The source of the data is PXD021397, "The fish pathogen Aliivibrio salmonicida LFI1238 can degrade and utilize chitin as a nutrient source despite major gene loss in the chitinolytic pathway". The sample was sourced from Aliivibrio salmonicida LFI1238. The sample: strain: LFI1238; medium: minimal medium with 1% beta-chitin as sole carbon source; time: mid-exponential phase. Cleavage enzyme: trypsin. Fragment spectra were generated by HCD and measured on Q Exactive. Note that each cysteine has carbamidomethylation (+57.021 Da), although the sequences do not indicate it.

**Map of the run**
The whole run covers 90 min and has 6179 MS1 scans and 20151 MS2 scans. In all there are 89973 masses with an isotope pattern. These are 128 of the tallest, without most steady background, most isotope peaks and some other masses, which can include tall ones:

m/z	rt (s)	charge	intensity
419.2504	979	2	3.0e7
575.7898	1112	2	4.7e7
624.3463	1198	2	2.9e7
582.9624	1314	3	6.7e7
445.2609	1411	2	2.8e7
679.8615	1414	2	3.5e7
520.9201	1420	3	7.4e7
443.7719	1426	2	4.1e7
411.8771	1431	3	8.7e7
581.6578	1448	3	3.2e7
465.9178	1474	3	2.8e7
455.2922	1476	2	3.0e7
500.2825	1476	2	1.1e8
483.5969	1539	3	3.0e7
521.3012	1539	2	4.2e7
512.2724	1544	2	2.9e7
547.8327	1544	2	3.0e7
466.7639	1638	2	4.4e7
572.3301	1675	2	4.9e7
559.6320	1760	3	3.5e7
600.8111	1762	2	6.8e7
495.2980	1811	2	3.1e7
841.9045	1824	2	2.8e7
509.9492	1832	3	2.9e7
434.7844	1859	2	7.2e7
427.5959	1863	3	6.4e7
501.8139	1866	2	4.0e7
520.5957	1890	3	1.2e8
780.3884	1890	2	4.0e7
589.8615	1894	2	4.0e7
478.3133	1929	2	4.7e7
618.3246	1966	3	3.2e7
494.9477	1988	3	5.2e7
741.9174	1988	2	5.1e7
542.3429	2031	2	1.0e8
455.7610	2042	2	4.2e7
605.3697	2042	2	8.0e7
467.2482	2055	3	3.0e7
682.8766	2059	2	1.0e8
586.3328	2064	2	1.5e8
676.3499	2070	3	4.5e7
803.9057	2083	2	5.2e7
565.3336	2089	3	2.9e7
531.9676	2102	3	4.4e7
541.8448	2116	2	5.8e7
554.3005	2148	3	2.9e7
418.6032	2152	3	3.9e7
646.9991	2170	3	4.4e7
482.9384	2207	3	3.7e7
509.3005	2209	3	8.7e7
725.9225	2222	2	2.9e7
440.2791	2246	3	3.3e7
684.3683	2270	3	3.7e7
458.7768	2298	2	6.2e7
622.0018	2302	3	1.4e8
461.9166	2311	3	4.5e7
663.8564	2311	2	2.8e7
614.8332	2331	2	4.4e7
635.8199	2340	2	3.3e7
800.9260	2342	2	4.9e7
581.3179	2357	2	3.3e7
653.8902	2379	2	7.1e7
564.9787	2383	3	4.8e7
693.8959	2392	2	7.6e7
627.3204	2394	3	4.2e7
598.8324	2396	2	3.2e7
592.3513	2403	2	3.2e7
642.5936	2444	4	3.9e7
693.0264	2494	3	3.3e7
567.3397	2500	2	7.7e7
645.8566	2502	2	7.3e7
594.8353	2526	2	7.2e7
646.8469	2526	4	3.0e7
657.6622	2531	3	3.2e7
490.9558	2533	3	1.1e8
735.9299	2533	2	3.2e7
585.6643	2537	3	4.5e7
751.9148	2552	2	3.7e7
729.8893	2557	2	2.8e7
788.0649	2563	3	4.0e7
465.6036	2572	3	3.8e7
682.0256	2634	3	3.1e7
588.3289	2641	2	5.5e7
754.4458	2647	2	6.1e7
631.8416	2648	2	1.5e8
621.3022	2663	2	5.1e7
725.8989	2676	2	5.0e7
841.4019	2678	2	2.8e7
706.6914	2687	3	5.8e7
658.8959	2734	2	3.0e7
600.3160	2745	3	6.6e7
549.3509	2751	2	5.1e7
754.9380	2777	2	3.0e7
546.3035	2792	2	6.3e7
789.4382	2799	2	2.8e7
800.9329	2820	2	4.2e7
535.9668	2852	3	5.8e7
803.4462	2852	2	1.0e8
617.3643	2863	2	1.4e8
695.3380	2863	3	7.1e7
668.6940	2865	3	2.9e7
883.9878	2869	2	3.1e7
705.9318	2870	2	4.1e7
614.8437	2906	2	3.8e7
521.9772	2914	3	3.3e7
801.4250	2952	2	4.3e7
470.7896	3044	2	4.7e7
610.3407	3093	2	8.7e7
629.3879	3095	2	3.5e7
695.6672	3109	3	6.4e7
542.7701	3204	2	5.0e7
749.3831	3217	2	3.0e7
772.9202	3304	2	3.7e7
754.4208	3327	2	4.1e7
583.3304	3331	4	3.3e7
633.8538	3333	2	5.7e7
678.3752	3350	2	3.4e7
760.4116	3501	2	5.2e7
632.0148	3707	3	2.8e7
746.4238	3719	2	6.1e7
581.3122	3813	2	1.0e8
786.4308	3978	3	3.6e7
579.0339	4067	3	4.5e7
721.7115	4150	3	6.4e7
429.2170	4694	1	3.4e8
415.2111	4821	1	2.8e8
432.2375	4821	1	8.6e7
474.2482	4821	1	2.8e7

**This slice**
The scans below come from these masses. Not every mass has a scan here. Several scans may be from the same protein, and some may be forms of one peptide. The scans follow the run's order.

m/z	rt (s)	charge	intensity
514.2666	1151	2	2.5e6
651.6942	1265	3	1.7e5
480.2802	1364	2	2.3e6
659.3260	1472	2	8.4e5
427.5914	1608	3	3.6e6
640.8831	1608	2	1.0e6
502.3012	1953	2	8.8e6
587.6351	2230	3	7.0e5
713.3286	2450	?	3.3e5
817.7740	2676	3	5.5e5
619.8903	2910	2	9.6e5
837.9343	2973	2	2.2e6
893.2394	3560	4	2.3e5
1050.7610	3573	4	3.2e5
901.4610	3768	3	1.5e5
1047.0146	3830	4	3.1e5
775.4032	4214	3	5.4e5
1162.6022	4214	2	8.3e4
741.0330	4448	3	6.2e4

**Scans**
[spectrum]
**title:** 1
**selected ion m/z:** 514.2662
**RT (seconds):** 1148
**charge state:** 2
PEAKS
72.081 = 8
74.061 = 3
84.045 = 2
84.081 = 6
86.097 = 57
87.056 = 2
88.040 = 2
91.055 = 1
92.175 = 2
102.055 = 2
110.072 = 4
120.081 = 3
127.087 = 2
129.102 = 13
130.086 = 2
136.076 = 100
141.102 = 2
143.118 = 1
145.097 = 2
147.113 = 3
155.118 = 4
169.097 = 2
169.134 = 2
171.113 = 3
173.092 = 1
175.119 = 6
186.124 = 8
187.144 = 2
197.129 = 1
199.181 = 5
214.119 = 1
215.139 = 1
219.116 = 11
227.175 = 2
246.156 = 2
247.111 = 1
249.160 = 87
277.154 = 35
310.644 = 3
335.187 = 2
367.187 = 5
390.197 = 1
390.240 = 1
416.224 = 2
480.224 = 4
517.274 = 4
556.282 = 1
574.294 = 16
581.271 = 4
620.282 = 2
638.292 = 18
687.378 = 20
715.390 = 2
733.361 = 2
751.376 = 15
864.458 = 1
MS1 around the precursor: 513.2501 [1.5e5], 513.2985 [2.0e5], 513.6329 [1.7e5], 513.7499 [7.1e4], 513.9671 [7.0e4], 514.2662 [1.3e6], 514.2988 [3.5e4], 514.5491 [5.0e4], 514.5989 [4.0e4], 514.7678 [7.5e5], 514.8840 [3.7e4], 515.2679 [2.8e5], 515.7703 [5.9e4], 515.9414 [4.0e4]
Suggested sequence: YLLGTSM[Oxidation]AR (strong)
Labelled peaks: y(1) (175.119) | y(2) (246.156) | y(4) (480.224) | y(5) (581.271) | y(6) (638.292) | y(7) (751.376) | y(8) (864.458) | b(2) (277.154) | b(3) (390.240) | y(4)-CH4SO (416.224) | y(5)-CH4SO (517.274) | y(6)-CH4SO (574.294) | y(6)-H2O (620.282) | y(6)-H2O++ (310.644) | y(7)-CH4SO (687.378) | y(7)-H2O (733.361) | y(7)-H2O++ (367.187) | a(2) (249.160) | internal LG-CO (143.118) | internal LG (171.113) | internal LL-CO (199.181) | internal LL (227.175) | immonium T (74.061) | immonium L/I (86.097) | immonium Y (136.076)

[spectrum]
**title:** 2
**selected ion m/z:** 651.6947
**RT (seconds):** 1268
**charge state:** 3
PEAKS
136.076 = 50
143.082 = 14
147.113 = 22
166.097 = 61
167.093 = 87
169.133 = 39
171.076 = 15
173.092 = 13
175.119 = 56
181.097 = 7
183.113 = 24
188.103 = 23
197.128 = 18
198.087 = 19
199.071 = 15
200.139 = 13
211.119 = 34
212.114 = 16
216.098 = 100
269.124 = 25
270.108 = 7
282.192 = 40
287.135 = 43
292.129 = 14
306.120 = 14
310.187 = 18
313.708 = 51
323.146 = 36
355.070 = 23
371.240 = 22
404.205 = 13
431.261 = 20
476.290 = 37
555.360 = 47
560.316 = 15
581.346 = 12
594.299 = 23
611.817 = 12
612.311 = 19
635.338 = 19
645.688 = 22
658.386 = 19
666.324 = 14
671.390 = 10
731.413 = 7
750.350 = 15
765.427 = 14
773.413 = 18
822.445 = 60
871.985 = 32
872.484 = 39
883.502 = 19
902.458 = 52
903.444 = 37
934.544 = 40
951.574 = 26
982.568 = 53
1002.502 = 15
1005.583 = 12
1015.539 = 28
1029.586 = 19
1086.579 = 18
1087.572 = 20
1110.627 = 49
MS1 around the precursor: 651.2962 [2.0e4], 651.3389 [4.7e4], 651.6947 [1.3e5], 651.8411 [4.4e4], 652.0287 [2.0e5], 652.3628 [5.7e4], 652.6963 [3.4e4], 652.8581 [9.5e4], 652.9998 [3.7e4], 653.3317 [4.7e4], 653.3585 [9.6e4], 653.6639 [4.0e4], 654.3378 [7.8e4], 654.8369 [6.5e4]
Suggested sequence: none found

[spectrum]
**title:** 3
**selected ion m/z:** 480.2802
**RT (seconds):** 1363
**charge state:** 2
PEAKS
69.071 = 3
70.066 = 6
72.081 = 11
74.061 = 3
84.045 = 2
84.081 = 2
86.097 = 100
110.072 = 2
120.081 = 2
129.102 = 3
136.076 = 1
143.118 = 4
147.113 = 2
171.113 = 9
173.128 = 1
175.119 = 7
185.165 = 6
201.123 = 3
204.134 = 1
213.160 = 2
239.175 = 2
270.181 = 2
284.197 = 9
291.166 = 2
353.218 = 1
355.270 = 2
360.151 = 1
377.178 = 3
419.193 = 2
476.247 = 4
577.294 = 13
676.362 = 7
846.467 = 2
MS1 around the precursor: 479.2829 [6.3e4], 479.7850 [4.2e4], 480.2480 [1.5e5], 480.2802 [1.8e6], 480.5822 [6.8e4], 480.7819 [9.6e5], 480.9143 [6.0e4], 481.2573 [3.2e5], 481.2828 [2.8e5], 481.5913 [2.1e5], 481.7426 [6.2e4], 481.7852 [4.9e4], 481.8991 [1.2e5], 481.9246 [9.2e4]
Suggested sequence: IGIVTVSDR (very strong)
Labelled peaks: y(1) (175.119) | y(3) (377.178) | y(4) (476.247) | y(5) (577.294) | y(6) (676.362) | y(8) (846.467) | b(2) (171.113) | b(3) (284.197) | y(3)-NH3 (360.151) | a(2) (143.118) | internal VT-CO (173.128) | internal IV-CO (185.165) | internal VT (201.123) | internal IV (213.160) | internal GIV (270.181) | immonium V (72.081) | immonium T (74.061) | immonium L/I (86.097)

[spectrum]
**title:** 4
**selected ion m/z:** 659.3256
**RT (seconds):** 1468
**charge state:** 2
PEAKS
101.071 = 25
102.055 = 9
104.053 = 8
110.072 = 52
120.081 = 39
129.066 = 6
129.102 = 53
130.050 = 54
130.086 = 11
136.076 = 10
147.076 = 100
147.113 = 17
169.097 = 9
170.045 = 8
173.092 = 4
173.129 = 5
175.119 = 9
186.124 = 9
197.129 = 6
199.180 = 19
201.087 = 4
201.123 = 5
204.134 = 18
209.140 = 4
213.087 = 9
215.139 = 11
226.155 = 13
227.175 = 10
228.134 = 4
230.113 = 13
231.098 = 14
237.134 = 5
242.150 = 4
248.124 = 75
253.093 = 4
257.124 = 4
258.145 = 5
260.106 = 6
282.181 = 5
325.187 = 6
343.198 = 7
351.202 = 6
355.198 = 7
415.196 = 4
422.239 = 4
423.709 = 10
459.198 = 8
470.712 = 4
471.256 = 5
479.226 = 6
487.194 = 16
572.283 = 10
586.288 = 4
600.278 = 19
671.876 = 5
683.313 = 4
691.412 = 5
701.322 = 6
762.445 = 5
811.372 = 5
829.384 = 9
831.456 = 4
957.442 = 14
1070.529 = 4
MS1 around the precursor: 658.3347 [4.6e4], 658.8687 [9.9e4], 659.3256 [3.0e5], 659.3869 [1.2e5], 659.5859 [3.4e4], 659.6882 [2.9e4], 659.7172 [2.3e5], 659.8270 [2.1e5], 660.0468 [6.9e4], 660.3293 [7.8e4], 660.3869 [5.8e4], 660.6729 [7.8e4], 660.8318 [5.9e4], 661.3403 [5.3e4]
Suggested sequence: FSDHITQQLTQ (very strong)
Labelled peaks: y(1) (147.076) | y(2) (248.124) | y(7) (831.456) | b(4) (487.194) | b(5) (600.278) | b(6) (701.322) | b(7) (829.384) | b(7)++ (415.196) | b(8) (957.442) | b(8)++ (479.226) | b(9) (1070.529) | b(10)++ (586.288) | y(1)-H2O (129.066) | y(1)-NH3 (130.050) | y(2)-H2O (230.113) | y(2)-NH3 (231.098) | y(3)-H2O (343.198) | y(4)-H2O (471.256) | b(6)-H2O (683.313) | b(7)-H2O (811.372) | b(8)-NH3++ (470.712) | a(4) (459.198) | a(5) (572.283) | internal IT-H2O (197.129) | internal IT (215.139) | internal QL (242.150) | internal DH (253.093) | internal QQ (257.124) | immonium Q (101.071) | immonium H (110.072) | immonium F (120.081)

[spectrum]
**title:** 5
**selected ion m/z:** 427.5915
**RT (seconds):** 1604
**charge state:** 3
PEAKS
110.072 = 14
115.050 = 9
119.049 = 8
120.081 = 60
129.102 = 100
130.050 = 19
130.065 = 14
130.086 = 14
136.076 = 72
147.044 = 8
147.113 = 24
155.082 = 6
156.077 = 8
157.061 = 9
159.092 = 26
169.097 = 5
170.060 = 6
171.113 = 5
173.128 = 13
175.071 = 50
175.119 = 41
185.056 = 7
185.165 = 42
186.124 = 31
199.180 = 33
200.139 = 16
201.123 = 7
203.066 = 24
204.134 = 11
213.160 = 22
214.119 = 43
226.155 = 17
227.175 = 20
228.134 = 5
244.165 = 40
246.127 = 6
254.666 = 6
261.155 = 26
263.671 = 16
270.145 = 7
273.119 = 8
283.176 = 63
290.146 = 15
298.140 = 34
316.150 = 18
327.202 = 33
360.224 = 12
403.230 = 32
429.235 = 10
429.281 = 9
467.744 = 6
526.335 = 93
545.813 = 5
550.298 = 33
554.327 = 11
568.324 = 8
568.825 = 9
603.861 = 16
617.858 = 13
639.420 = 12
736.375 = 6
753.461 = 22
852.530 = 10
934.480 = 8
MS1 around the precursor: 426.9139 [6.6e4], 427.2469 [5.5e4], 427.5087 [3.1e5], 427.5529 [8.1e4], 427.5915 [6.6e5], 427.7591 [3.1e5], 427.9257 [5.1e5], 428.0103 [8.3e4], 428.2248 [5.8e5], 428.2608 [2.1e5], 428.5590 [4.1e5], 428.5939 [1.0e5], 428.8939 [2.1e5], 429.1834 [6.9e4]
Suggested sequence: DSLIVNLPGKPK (very strong)
Labelled peaks: y(1) (147.113) | y(2) (244.165) | y(4) (429.281) | y(5) (526.335) | y(5)++ (263.671) | y(6) (639.420) | y(7) (753.461) | y(8) (852.530) | b(2) (203.066) | b(3) (316.150) | b(4) (429.235) | y(1)-H2O (129.102) | y(1)-NH3 (130.086) | y(2)-H2O (226.155) | b(2)-H2O (185.056) | b(3)-H2O (298.140) | a(2) (175.071) | internal PGK (283.176) | internal IVN (327.202)
Another precursor seems to contribute: YGKPTWFIDR (3+, m/z 428.22): y(1) (175.119) | y(2) (290.146) | y(3) (403.230) | y(4) (550.298) | y(5) (736.375) | y(7) (934.480)

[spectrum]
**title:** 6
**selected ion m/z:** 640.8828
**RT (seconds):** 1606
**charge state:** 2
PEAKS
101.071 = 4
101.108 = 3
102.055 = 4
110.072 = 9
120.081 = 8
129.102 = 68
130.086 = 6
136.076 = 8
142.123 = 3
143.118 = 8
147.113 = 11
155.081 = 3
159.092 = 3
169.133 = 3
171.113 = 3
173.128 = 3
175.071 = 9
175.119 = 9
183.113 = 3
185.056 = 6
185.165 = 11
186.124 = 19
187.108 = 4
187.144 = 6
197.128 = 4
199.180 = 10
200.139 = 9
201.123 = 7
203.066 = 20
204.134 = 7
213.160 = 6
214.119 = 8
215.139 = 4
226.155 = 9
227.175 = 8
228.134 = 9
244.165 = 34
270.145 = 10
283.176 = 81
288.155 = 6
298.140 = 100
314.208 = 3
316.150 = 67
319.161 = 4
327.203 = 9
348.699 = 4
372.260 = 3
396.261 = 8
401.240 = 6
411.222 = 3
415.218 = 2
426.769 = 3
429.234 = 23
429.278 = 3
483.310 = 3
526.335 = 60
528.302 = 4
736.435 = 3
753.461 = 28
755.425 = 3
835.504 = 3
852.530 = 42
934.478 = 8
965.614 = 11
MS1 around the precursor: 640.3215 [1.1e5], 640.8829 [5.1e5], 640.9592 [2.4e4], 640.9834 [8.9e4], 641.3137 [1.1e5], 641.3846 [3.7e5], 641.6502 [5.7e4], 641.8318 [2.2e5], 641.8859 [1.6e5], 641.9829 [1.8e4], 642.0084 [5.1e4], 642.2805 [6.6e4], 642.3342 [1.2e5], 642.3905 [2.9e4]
The same neutral mass as scan 5, at another charge and at about the same time. The peaks in common include scan 5's b(3), b(4), y(1), y(2), y(4), y(5), y(7) and y(8).
Suggested sequence: DSLIVNLPGKPK (very strong)
Labelled peaks: y(1) (147.113) | y(2) (244.165) | y(3) (372.260) | y(4) (429.278) | y(5) (526.335) | y(7) (753.461) | y(8) (852.530) | y(8)++ (426.769) | y(9) (965.614) | y(9)++ (483.310) | b(2) (203.066) | b(3) (316.150) | b(4) (429.234) | b(5) (528.302) | b(7) (755.425) | y(1)-H2O (129.102) | y(1)-NH3 (130.086) | y(2)-H2O (226.155) | y(7)-NH3 (736.435) | y(8)-NH3 (835.504) | b(2)-H2O (185.056) | b(3)-H2O (298.140) | b(4)-H2O (411.222) | a(2) (175.071) | a(3) (288.155) | a(4) (401.240) | internal PG (155.081) | internal SL-CO (173.128) | internal SL-H2O (183.113) | internal IV-CO (185.165) | internal GK (186.124) | internal LI-CO (199.180) | internal NL-CO (200.139) | internal SL (201.123) | internal IV (213.160) | internal VN (214.119) | internal LI (227.175) | internal NL (228.134) | internal PGK (283.176) | internal SLI (314.208) | internal IVN (327.203) | internal LPGK (396.261) | immonium K (101.108)

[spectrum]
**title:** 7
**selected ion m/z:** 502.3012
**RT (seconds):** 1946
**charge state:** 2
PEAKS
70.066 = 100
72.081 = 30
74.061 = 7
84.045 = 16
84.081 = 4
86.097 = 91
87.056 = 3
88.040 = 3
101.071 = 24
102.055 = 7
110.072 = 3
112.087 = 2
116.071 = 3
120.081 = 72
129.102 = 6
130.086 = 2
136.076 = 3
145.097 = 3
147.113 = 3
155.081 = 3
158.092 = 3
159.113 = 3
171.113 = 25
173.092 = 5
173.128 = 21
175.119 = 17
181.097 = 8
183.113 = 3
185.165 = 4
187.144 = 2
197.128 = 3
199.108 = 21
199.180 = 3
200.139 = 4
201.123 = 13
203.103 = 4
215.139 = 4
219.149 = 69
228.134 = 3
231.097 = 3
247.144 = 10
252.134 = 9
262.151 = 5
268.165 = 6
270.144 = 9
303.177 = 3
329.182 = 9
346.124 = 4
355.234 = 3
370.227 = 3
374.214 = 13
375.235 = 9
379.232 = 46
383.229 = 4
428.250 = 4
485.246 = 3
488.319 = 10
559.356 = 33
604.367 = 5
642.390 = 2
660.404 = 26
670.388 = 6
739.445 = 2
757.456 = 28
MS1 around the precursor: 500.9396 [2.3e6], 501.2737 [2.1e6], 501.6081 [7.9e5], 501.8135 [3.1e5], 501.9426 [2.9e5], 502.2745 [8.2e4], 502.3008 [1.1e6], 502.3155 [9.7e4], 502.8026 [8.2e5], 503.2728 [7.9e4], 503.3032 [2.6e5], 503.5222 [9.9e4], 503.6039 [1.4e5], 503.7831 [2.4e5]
Suggested sequence: FVPTAILSR (very strong)
Labelled peaks: y(1) (175.119) | y(2) (262.151) | y(3) (375.235) | y(4) (488.319) | y(5) (559.356) | y(6) (660.404) | y(7) (757.456) | y(7)++ (379.232) | b(2) (247.144) | y(1)-NH3 (158.092) | y(6)-H2O (642.390) | y(7)-H2O (739.445) | y(7)-H2O++ (370.227) | a(2) (219.149) | internal TA-CO (145.097) | internal TA-H2O (155.081) | internal PT-CO (171.113) | internal TA (173.092) | internal LS-CO (173.128) | internal PT-H2O (181.097) | internal LS-H2O (183.113) | internal VP (197.128) | internal PT (199.108) | internal LS (201.123) | internal PTA-H2O (252.134) | internal PTA (270.144) | internal PTAI (383.229) | immonium P (70.066) | immonium V (72.081) | immonium T (74.061) | immonium L/I (86.097) | immonium R-NH3 (112.087) | immonium F (120.081)

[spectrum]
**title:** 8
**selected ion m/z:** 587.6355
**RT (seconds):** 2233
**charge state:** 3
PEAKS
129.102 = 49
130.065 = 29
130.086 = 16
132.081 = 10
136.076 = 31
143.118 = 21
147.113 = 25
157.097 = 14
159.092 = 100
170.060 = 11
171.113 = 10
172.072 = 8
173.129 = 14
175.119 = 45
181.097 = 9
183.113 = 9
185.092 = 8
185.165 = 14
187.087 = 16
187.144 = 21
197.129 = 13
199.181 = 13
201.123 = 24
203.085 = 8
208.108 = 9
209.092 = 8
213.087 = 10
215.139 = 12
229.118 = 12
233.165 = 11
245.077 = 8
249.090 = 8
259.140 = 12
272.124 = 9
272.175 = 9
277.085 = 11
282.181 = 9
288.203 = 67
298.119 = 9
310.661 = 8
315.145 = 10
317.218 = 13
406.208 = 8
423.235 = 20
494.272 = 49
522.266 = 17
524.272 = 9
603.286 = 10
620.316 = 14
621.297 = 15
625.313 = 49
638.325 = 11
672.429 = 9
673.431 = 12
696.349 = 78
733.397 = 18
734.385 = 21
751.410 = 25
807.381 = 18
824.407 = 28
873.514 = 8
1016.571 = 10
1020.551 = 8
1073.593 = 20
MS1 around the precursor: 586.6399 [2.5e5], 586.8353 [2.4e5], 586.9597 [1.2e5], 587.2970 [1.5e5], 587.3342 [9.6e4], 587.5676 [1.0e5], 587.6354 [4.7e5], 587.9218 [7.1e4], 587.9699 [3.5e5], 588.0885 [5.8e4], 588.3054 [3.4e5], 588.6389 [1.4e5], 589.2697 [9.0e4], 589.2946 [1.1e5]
Suggested sequence: QLTHSALWQAMAFTR (very strong)
Labelled peaks: y(1) (175.119) | y(3) (423.235) | y(4) (494.272) | y(5) (625.313) | y(6) (696.349) | y(7) (824.407) | b(6) (638.325) | b(7) (751.410) | y(2)-NH3 (259.140) | y(3)-NH3 (406.208) | y(7)-NH3 (807.381) | b(6)-H2O (620.316) | b(6)-NH3 (621.297) | b(6)-H2O++ (310.661) | b(7)-H2O (733.397) | b(7)-NH3 (734.385) | b(9)-H2O++ (524.272) | internal LT-CO (187.144) | internal LT-H2O (197.129) | internal AM (203.085) | internal LT (215.139) | internal WQ (315.145) | immonium W (159.092)

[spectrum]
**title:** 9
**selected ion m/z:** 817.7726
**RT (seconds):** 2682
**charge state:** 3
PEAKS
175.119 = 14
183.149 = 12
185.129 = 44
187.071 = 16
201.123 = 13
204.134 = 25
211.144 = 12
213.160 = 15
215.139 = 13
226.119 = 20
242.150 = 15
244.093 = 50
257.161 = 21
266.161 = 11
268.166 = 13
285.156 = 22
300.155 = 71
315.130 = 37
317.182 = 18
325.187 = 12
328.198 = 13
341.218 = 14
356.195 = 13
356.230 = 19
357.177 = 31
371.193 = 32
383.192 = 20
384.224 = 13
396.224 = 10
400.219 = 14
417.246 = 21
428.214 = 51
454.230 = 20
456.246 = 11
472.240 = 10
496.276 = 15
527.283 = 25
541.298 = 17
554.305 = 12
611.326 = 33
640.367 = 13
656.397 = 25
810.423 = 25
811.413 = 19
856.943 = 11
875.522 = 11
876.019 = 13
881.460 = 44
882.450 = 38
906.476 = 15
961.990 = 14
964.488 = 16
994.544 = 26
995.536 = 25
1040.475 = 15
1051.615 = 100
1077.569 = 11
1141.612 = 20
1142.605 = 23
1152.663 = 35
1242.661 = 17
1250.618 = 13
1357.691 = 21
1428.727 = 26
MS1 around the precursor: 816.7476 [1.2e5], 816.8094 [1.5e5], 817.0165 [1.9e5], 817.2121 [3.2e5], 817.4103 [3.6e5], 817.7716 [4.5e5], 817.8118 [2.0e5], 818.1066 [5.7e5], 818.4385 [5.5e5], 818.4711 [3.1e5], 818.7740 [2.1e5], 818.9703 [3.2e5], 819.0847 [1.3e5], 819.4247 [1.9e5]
Suggested sequence: no peptide assigned
Seems to contain ions of: ADLALTPLNAPVAIEK (2+, m/z 818.47): b(2) (187.071) | b(3) (300.155) | b(4) (371.193) | y(6) (656.397) | y(10) (1051.615) | y(11) (1152.663)

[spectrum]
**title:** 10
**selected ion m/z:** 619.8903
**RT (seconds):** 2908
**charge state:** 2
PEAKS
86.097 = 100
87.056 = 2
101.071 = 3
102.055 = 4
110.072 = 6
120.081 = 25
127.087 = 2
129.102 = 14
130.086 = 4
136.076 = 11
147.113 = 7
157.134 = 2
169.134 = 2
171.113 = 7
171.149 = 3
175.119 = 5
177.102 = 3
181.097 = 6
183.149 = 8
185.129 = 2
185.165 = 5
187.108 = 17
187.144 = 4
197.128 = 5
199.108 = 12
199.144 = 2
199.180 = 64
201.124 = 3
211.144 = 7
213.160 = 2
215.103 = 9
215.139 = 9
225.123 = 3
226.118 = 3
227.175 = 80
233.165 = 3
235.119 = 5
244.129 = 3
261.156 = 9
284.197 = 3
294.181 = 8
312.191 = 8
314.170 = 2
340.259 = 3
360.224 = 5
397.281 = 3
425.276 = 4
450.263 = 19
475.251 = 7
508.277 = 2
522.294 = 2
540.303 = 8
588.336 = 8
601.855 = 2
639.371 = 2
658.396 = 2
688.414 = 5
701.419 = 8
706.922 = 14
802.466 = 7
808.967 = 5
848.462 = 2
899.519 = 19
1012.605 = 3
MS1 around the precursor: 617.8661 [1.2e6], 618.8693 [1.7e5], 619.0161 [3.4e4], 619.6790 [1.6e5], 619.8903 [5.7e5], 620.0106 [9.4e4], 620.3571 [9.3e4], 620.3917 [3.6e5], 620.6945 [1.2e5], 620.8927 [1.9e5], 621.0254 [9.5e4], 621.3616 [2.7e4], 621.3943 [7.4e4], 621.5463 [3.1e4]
Suggested sequence: LLLPTIIDVNK (very strong)
Labelled peaks: y(1) (147.113) | y(2) (261.156) | y(3) (360.224) | y(4) (475.251) | y(5) (588.336) | y(6) (701.419) | y(7) (802.466) | y(8) (899.519) | y(8)++ (450.263) | y(9) (1012.605) | b(2) (227.175) | b(3) (340.259) | y(1)-H2O (129.102) | y(1)-NH3 (130.086) | y(2)-NH3 (244.129) | a(2) (199.180) | internal PT-CO (171.113) | internal PT-H2O (181.097) | internal LP-CO (183.149) | internal DV-CO (187.108) | internal TI-CO (187.144) | internal TI-H2O (197.128) | internal PT (199.108) | internal LP (211.144) | internal DV (215.103) | internal TI (215.139) | internal LPT-H2O (294.181) | internal LPT (312.191) | internal LLPT (425.276) | internal PTIID (540.303) | internal PTIIDV (639.371) | immonium L/I (86.097) | immonium N (87.056)

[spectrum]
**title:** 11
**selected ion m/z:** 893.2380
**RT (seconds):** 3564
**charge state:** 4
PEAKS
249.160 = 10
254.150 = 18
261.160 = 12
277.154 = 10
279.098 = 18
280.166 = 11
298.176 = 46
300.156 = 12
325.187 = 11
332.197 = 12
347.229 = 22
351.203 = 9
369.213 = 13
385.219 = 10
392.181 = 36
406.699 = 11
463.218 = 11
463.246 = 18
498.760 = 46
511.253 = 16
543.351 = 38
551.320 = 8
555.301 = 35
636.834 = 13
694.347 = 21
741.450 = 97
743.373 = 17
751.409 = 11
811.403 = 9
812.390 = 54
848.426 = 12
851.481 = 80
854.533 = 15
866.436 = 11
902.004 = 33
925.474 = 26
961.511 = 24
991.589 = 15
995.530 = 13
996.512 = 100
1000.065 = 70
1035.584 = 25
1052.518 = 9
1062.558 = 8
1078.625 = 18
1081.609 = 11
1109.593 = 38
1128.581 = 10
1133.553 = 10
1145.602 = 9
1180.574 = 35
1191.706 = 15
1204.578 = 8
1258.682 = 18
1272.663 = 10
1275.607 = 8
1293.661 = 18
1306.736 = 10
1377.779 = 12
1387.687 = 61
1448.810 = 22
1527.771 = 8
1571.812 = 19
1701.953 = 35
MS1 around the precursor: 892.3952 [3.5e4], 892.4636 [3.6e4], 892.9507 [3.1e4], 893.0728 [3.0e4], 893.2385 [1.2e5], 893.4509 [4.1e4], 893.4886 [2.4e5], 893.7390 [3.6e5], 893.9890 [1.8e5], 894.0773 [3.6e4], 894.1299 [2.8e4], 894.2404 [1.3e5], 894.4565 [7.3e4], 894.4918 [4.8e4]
Suggested sequence: no confident match

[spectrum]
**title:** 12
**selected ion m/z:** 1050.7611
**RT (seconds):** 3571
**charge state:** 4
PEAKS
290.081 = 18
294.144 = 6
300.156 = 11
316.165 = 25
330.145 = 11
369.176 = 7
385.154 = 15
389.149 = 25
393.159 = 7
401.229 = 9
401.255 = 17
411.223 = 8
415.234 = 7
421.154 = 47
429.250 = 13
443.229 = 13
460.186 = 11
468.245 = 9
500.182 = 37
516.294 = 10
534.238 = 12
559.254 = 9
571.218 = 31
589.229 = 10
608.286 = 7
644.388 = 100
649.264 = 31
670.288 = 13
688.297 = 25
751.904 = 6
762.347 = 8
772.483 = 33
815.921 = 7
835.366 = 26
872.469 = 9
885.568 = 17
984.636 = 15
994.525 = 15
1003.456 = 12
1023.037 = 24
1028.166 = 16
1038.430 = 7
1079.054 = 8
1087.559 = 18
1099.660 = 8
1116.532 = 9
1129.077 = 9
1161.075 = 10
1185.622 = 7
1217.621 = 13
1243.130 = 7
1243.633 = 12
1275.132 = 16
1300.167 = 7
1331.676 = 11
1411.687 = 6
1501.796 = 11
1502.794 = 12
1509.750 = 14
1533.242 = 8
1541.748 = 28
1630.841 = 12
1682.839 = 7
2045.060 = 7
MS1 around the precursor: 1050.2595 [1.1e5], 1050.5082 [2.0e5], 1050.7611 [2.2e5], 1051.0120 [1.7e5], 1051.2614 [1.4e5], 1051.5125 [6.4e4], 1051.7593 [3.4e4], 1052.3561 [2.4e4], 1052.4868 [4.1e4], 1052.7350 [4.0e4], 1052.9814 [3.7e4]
Suggested sequence: ECLDAVFPAIPYCIDLM[Oxidation]EGPFLECNQDVIKPFRPK selected as M+2 (very strong)
Labelled peaks: y(5) (644.388) | y(6) (772.483) | y(7) (885.568) | y(8) (984.636) | y(9) (1099.660) | y(12) (1501.796) | y(13) (1630.841) | y(13)++ (815.921) | y(14)++ (872.469) | y(16)++ (994.525) | y(17) (2045.060) | y(17)++ (1023.037) | y(18)++ (1087.559) | y(19)++ (1161.075) | y(20)++ (1217.621) | y(21)++ (1275.132) | y(22)++ (1331.676) | y(23)++ (1411.687) | y(25)++ (1541.748) | y(25)+++ (1028.166) | b(2) (290.081) | b(5) (589.229) | b(6) (688.297) | b(7) (835.366) | b(9) (1003.456) | b(10) (1116.532) | y(18)-NH3++ (1079.054) | y(19)-CH4SO++ (1129.077) | y(20)-CH4SO++ (1185.622) | y(21)-CH4SO++ (1243.130) | y(25)-CH4SO++ (1509.750) | y(25)-NH3++ (1533.242) | b(3)-H2O (385.154) | b(4)-H2O (500.182) | b(5)-H2O (571.218) | b(6)-H2O (670.288) | internal LDA (300.156) | internal FPA (316.165) | internal CLD (389.149) | internal PFR (401.229) | internal AVFP (415.234) | internal PYC (421.154) | internal FPAI (429.250) | internal CLDA (460.186) | internal IPYC (534.238) | internal PYCID (649.264) | internal PYCIDL (762.347) | y(21)-CH4SO++ M+1 (1243.633) | y(12) M+1 (1502.794)

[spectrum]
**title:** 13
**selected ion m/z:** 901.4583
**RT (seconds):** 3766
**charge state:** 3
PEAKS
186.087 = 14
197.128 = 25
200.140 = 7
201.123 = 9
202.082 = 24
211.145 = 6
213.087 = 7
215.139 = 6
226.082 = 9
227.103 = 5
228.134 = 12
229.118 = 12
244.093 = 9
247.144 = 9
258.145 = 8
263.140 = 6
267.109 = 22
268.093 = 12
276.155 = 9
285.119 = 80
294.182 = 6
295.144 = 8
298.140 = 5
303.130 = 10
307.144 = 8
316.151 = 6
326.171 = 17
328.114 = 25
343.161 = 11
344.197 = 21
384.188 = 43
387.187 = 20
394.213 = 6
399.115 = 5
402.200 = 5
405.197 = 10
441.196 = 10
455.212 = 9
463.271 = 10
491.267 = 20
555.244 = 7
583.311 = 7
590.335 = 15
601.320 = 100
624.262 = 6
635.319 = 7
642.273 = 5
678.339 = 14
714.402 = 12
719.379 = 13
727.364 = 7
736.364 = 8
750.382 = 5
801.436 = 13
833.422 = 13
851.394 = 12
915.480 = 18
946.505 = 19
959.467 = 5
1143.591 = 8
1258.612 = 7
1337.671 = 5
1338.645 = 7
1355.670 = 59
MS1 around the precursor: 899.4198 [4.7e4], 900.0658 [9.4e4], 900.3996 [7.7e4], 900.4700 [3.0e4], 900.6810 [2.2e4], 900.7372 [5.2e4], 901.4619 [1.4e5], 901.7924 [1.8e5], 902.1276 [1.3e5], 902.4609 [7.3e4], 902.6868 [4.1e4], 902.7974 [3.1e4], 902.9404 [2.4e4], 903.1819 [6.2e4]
Suggested sequence: NSTVPVFFVENLPDDLNSLPVEEK (very strong)
Labelled peaks: y(2) (276.155) | y(3) (405.197) | y(5) (601.320) | y(6) (714.402) | y(7) (801.436) | y(8) (915.480) | y(10) (1143.591) | y(11) (1258.612) | y(12) (1355.670) | y(12)++ (678.339) | b(2) (202.082) | b(3) (303.130) | b(4) (402.200) | y(2)-H2O (258.145) | y(3)-H2O (387.187) | y(5)-H2O (583.311) | y(12)-H2O (1337.671) | y(12)-NH3 (1338.645) | b(3)-H2O (285.119) | b(4)-H2O (384.188) | internal VP (197.128) | internal NL-CO (200.140) | internal TV (201.123) | internal LP (211.145) | internal PD (213.087) | internal EN-H2O (226.082) | internal NL (228.134) | internal VE (229.118) | internal EN (244.093) | internal VF (247.144) | internal FF (295.144) | internal LPD (326.171) | internal PDD (328.114) | internal VEN (343.161) | internal PVF (344.197) | internal VFF (394.213) | internal LPDD (441.196) | internal PVEE (455.212) | internal PVFF (491.267) | internal PDDLN (555.244) | internal PVFFV (590.335) | internal PDDLNS (642.273) | internal PVFFVE (719.379)

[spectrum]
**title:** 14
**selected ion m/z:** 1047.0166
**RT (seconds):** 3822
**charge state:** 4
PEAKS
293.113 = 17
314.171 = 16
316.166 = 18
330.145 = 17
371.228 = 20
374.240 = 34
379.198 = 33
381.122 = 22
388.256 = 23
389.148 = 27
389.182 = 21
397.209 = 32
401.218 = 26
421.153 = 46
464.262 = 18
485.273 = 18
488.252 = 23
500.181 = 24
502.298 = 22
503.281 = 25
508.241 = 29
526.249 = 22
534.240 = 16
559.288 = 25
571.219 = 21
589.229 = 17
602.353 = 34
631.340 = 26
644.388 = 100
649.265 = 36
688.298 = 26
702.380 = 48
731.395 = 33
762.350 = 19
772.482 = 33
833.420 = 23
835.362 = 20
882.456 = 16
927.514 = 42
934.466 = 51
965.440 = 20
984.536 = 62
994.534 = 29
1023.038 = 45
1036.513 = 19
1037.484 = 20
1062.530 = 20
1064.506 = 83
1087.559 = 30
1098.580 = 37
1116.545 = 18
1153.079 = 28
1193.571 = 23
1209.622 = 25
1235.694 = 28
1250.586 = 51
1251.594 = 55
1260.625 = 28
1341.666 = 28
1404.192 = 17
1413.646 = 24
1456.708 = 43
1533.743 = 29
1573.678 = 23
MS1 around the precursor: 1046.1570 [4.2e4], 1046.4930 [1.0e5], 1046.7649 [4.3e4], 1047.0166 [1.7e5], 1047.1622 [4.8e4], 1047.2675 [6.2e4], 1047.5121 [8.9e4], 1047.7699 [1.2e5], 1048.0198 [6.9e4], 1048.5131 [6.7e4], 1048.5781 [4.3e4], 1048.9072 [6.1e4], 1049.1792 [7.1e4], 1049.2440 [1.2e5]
Suggested sequence: ECLDAVFPAIPYCIDLMEGPFLECNQDVIKPFRPK selected as M+3 (strong)
Labelled peaks: y(5) (644.388) | y(6) (772.482) | y(16)++ (994.534) | y(17)++ (1023.038) | y(18)++ (1087.559) | y(19)++ (1153.079) | y(20)++ (1209.622) | y(25)++ (1533.743) | y(32)+++ (1260.625) | b(5) (589.229) | b(6) (688.298) | b(7) (835.362) | b(10) (1116.545) | b(4)-H2O (500.181) | b(5)-H2O (571.219) | internal FPA (316.166) | internal CLD (389.148) | internal PYC (421.153) | internal IPYC (534.240) | internal PYCID (649.265) | internal PYCIDL (762.350)

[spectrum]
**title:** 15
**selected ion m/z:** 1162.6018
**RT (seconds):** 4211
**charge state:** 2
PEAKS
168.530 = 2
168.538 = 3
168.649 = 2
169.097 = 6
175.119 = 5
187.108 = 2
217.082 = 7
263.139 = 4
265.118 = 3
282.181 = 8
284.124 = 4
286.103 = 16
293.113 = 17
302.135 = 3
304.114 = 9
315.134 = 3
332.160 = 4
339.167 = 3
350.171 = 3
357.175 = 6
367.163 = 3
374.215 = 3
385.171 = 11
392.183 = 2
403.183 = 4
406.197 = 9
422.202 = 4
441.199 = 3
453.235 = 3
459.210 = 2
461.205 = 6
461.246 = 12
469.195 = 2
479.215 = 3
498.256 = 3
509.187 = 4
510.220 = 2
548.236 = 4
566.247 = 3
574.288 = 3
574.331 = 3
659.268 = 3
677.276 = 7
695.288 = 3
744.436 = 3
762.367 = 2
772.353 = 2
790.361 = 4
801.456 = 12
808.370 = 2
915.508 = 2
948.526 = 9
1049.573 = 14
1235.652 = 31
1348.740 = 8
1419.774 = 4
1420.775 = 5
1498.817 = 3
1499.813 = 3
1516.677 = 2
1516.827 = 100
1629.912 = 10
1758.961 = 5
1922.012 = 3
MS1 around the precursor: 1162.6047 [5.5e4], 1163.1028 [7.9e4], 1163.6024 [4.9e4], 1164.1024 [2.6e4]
Suggested sequence: TDSVYELPAIWTFGGLISAQR (very strong)
Labelled peaks: y(1) (175.119) | y(3) (374.215) | y(4) (461.246) | y(5) (574.331) | y(7) (744.436) | y(8) (801.456) | y(9) (948.526) | y(10) (1049.573) | y(11) (1235.652) | y(12) (1348.740) | y(13) (1419.774) | y(14) (1516.827) | y(15) (1629.912) | y(16) (1758.961) | y(17) (1922.012) | b(2) (217.082) | b(3) (304.114) | b(4) (403.183) | b(5) (566.247) | b(6) (695.288) | b(7) (808.370) | y(14)-H2O (1498.817) | y(14)-NH3 (1499.813) | b(3)-H2O (286.103) | b(4)-H2O (385.171) | b(5)-H2O (548.236) | b(6)-H2O (677.276) | b(7)-H2O (790.361) | internal PA (169.097) | internal SV (187.108) | internal VY (263.139) | internal YE-CO (265.118) | internal LPA (282.181) | internal DSV-H2O (284.124) | internal YE (293.113) | internal DSV (302.135) | internal SVY-H2O (332.160) | internal SVY (350.171) | internal VYE (392.183) | internal YEL (406.197) | internal SVYE (479.215) | y(13) M+1 (1420.775)

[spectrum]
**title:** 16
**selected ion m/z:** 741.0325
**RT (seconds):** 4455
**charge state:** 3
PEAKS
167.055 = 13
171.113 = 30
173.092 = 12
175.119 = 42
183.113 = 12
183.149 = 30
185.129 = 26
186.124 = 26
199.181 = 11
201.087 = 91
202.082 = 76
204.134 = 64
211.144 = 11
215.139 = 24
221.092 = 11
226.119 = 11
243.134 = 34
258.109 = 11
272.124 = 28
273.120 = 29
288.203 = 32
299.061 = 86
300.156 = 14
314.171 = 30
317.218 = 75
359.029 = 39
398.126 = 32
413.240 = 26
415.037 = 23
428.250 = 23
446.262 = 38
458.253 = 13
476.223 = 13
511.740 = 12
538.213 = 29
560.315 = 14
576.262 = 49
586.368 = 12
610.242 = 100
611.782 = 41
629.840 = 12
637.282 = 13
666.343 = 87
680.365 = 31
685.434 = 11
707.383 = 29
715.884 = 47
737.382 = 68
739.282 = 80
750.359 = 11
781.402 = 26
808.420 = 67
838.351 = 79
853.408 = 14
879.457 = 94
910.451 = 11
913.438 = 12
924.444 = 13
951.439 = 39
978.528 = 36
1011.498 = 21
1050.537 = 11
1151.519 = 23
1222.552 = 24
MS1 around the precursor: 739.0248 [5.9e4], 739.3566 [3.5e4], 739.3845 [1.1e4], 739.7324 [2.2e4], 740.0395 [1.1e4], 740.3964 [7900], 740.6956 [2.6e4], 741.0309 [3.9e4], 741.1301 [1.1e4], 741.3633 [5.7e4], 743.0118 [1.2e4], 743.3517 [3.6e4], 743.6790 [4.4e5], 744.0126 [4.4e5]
Suggested sequence: not identified

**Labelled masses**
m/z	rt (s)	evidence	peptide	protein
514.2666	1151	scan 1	YLLGTSM[Oxidation]AR	argG
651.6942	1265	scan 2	not assigned	-
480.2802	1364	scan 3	IGIVTVSDR	mog
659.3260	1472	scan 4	FSDHITQQLTQ	Ferrichrome-binding periplasmic protein (B6EQD3)
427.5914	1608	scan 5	DSLIVNLPGKPK	mog
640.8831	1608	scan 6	DSLIVNLPGKPK	mog
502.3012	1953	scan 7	FVPTAILSR	mog
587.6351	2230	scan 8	QLTHSALWQAMAFTR	Ferrichrome-binding periplasmic protein (B6EQD3)
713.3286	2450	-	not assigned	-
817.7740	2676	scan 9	not assigned	-
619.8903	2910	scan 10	LLLPTIIDVNK	Exported amidase (B6EJY1)
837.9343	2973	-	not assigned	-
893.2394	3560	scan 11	not assigned	-
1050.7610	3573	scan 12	ECLDAVFPAIPYCIDLM[Oxidation]EGPFLECNQDVIKPFRPK selected as M+2	mog
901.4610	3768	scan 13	NSTVPVFFVENLPDDLNSLPVEEK	Exported amidase (B6EJY1)
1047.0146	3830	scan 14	ECLDAVFPAIPYCIDLMEGPFLECNQDVIKPFRPK selected as M+3	mog
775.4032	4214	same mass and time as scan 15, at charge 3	TDSVYELPAIWTFGGLISAQR	Ferrichrome-binding periplasmic protein (B6EQD3)
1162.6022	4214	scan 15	TDSVYELPAIWTFGGLISAQR	Ferrichrome-binding periplasmic protein (B6EQD3)
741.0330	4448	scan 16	not assigned	-

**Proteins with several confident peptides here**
- Scans 3, 5, 6, 7, 12 and 14: 4 peptides of Molybdopterin adenylyltransferase (mog, B6ERR6). These scans cover residues 7-15, 111-119, 127-138 and 142-176 of its 178 residues.
- Scans 4, 8 and 15: 3 peptides of Ferrichrome-binding periplasmic protein (VSAL_II0151, B6EQD3). These scans cover residues 250-296 of its 296 residues.
- Scans 10 and 13: 2 peptides of Exported amidase (VSAL_I1243, B6EJY1). These scans cover residues 70-93 and 100-110 of its 302 residues.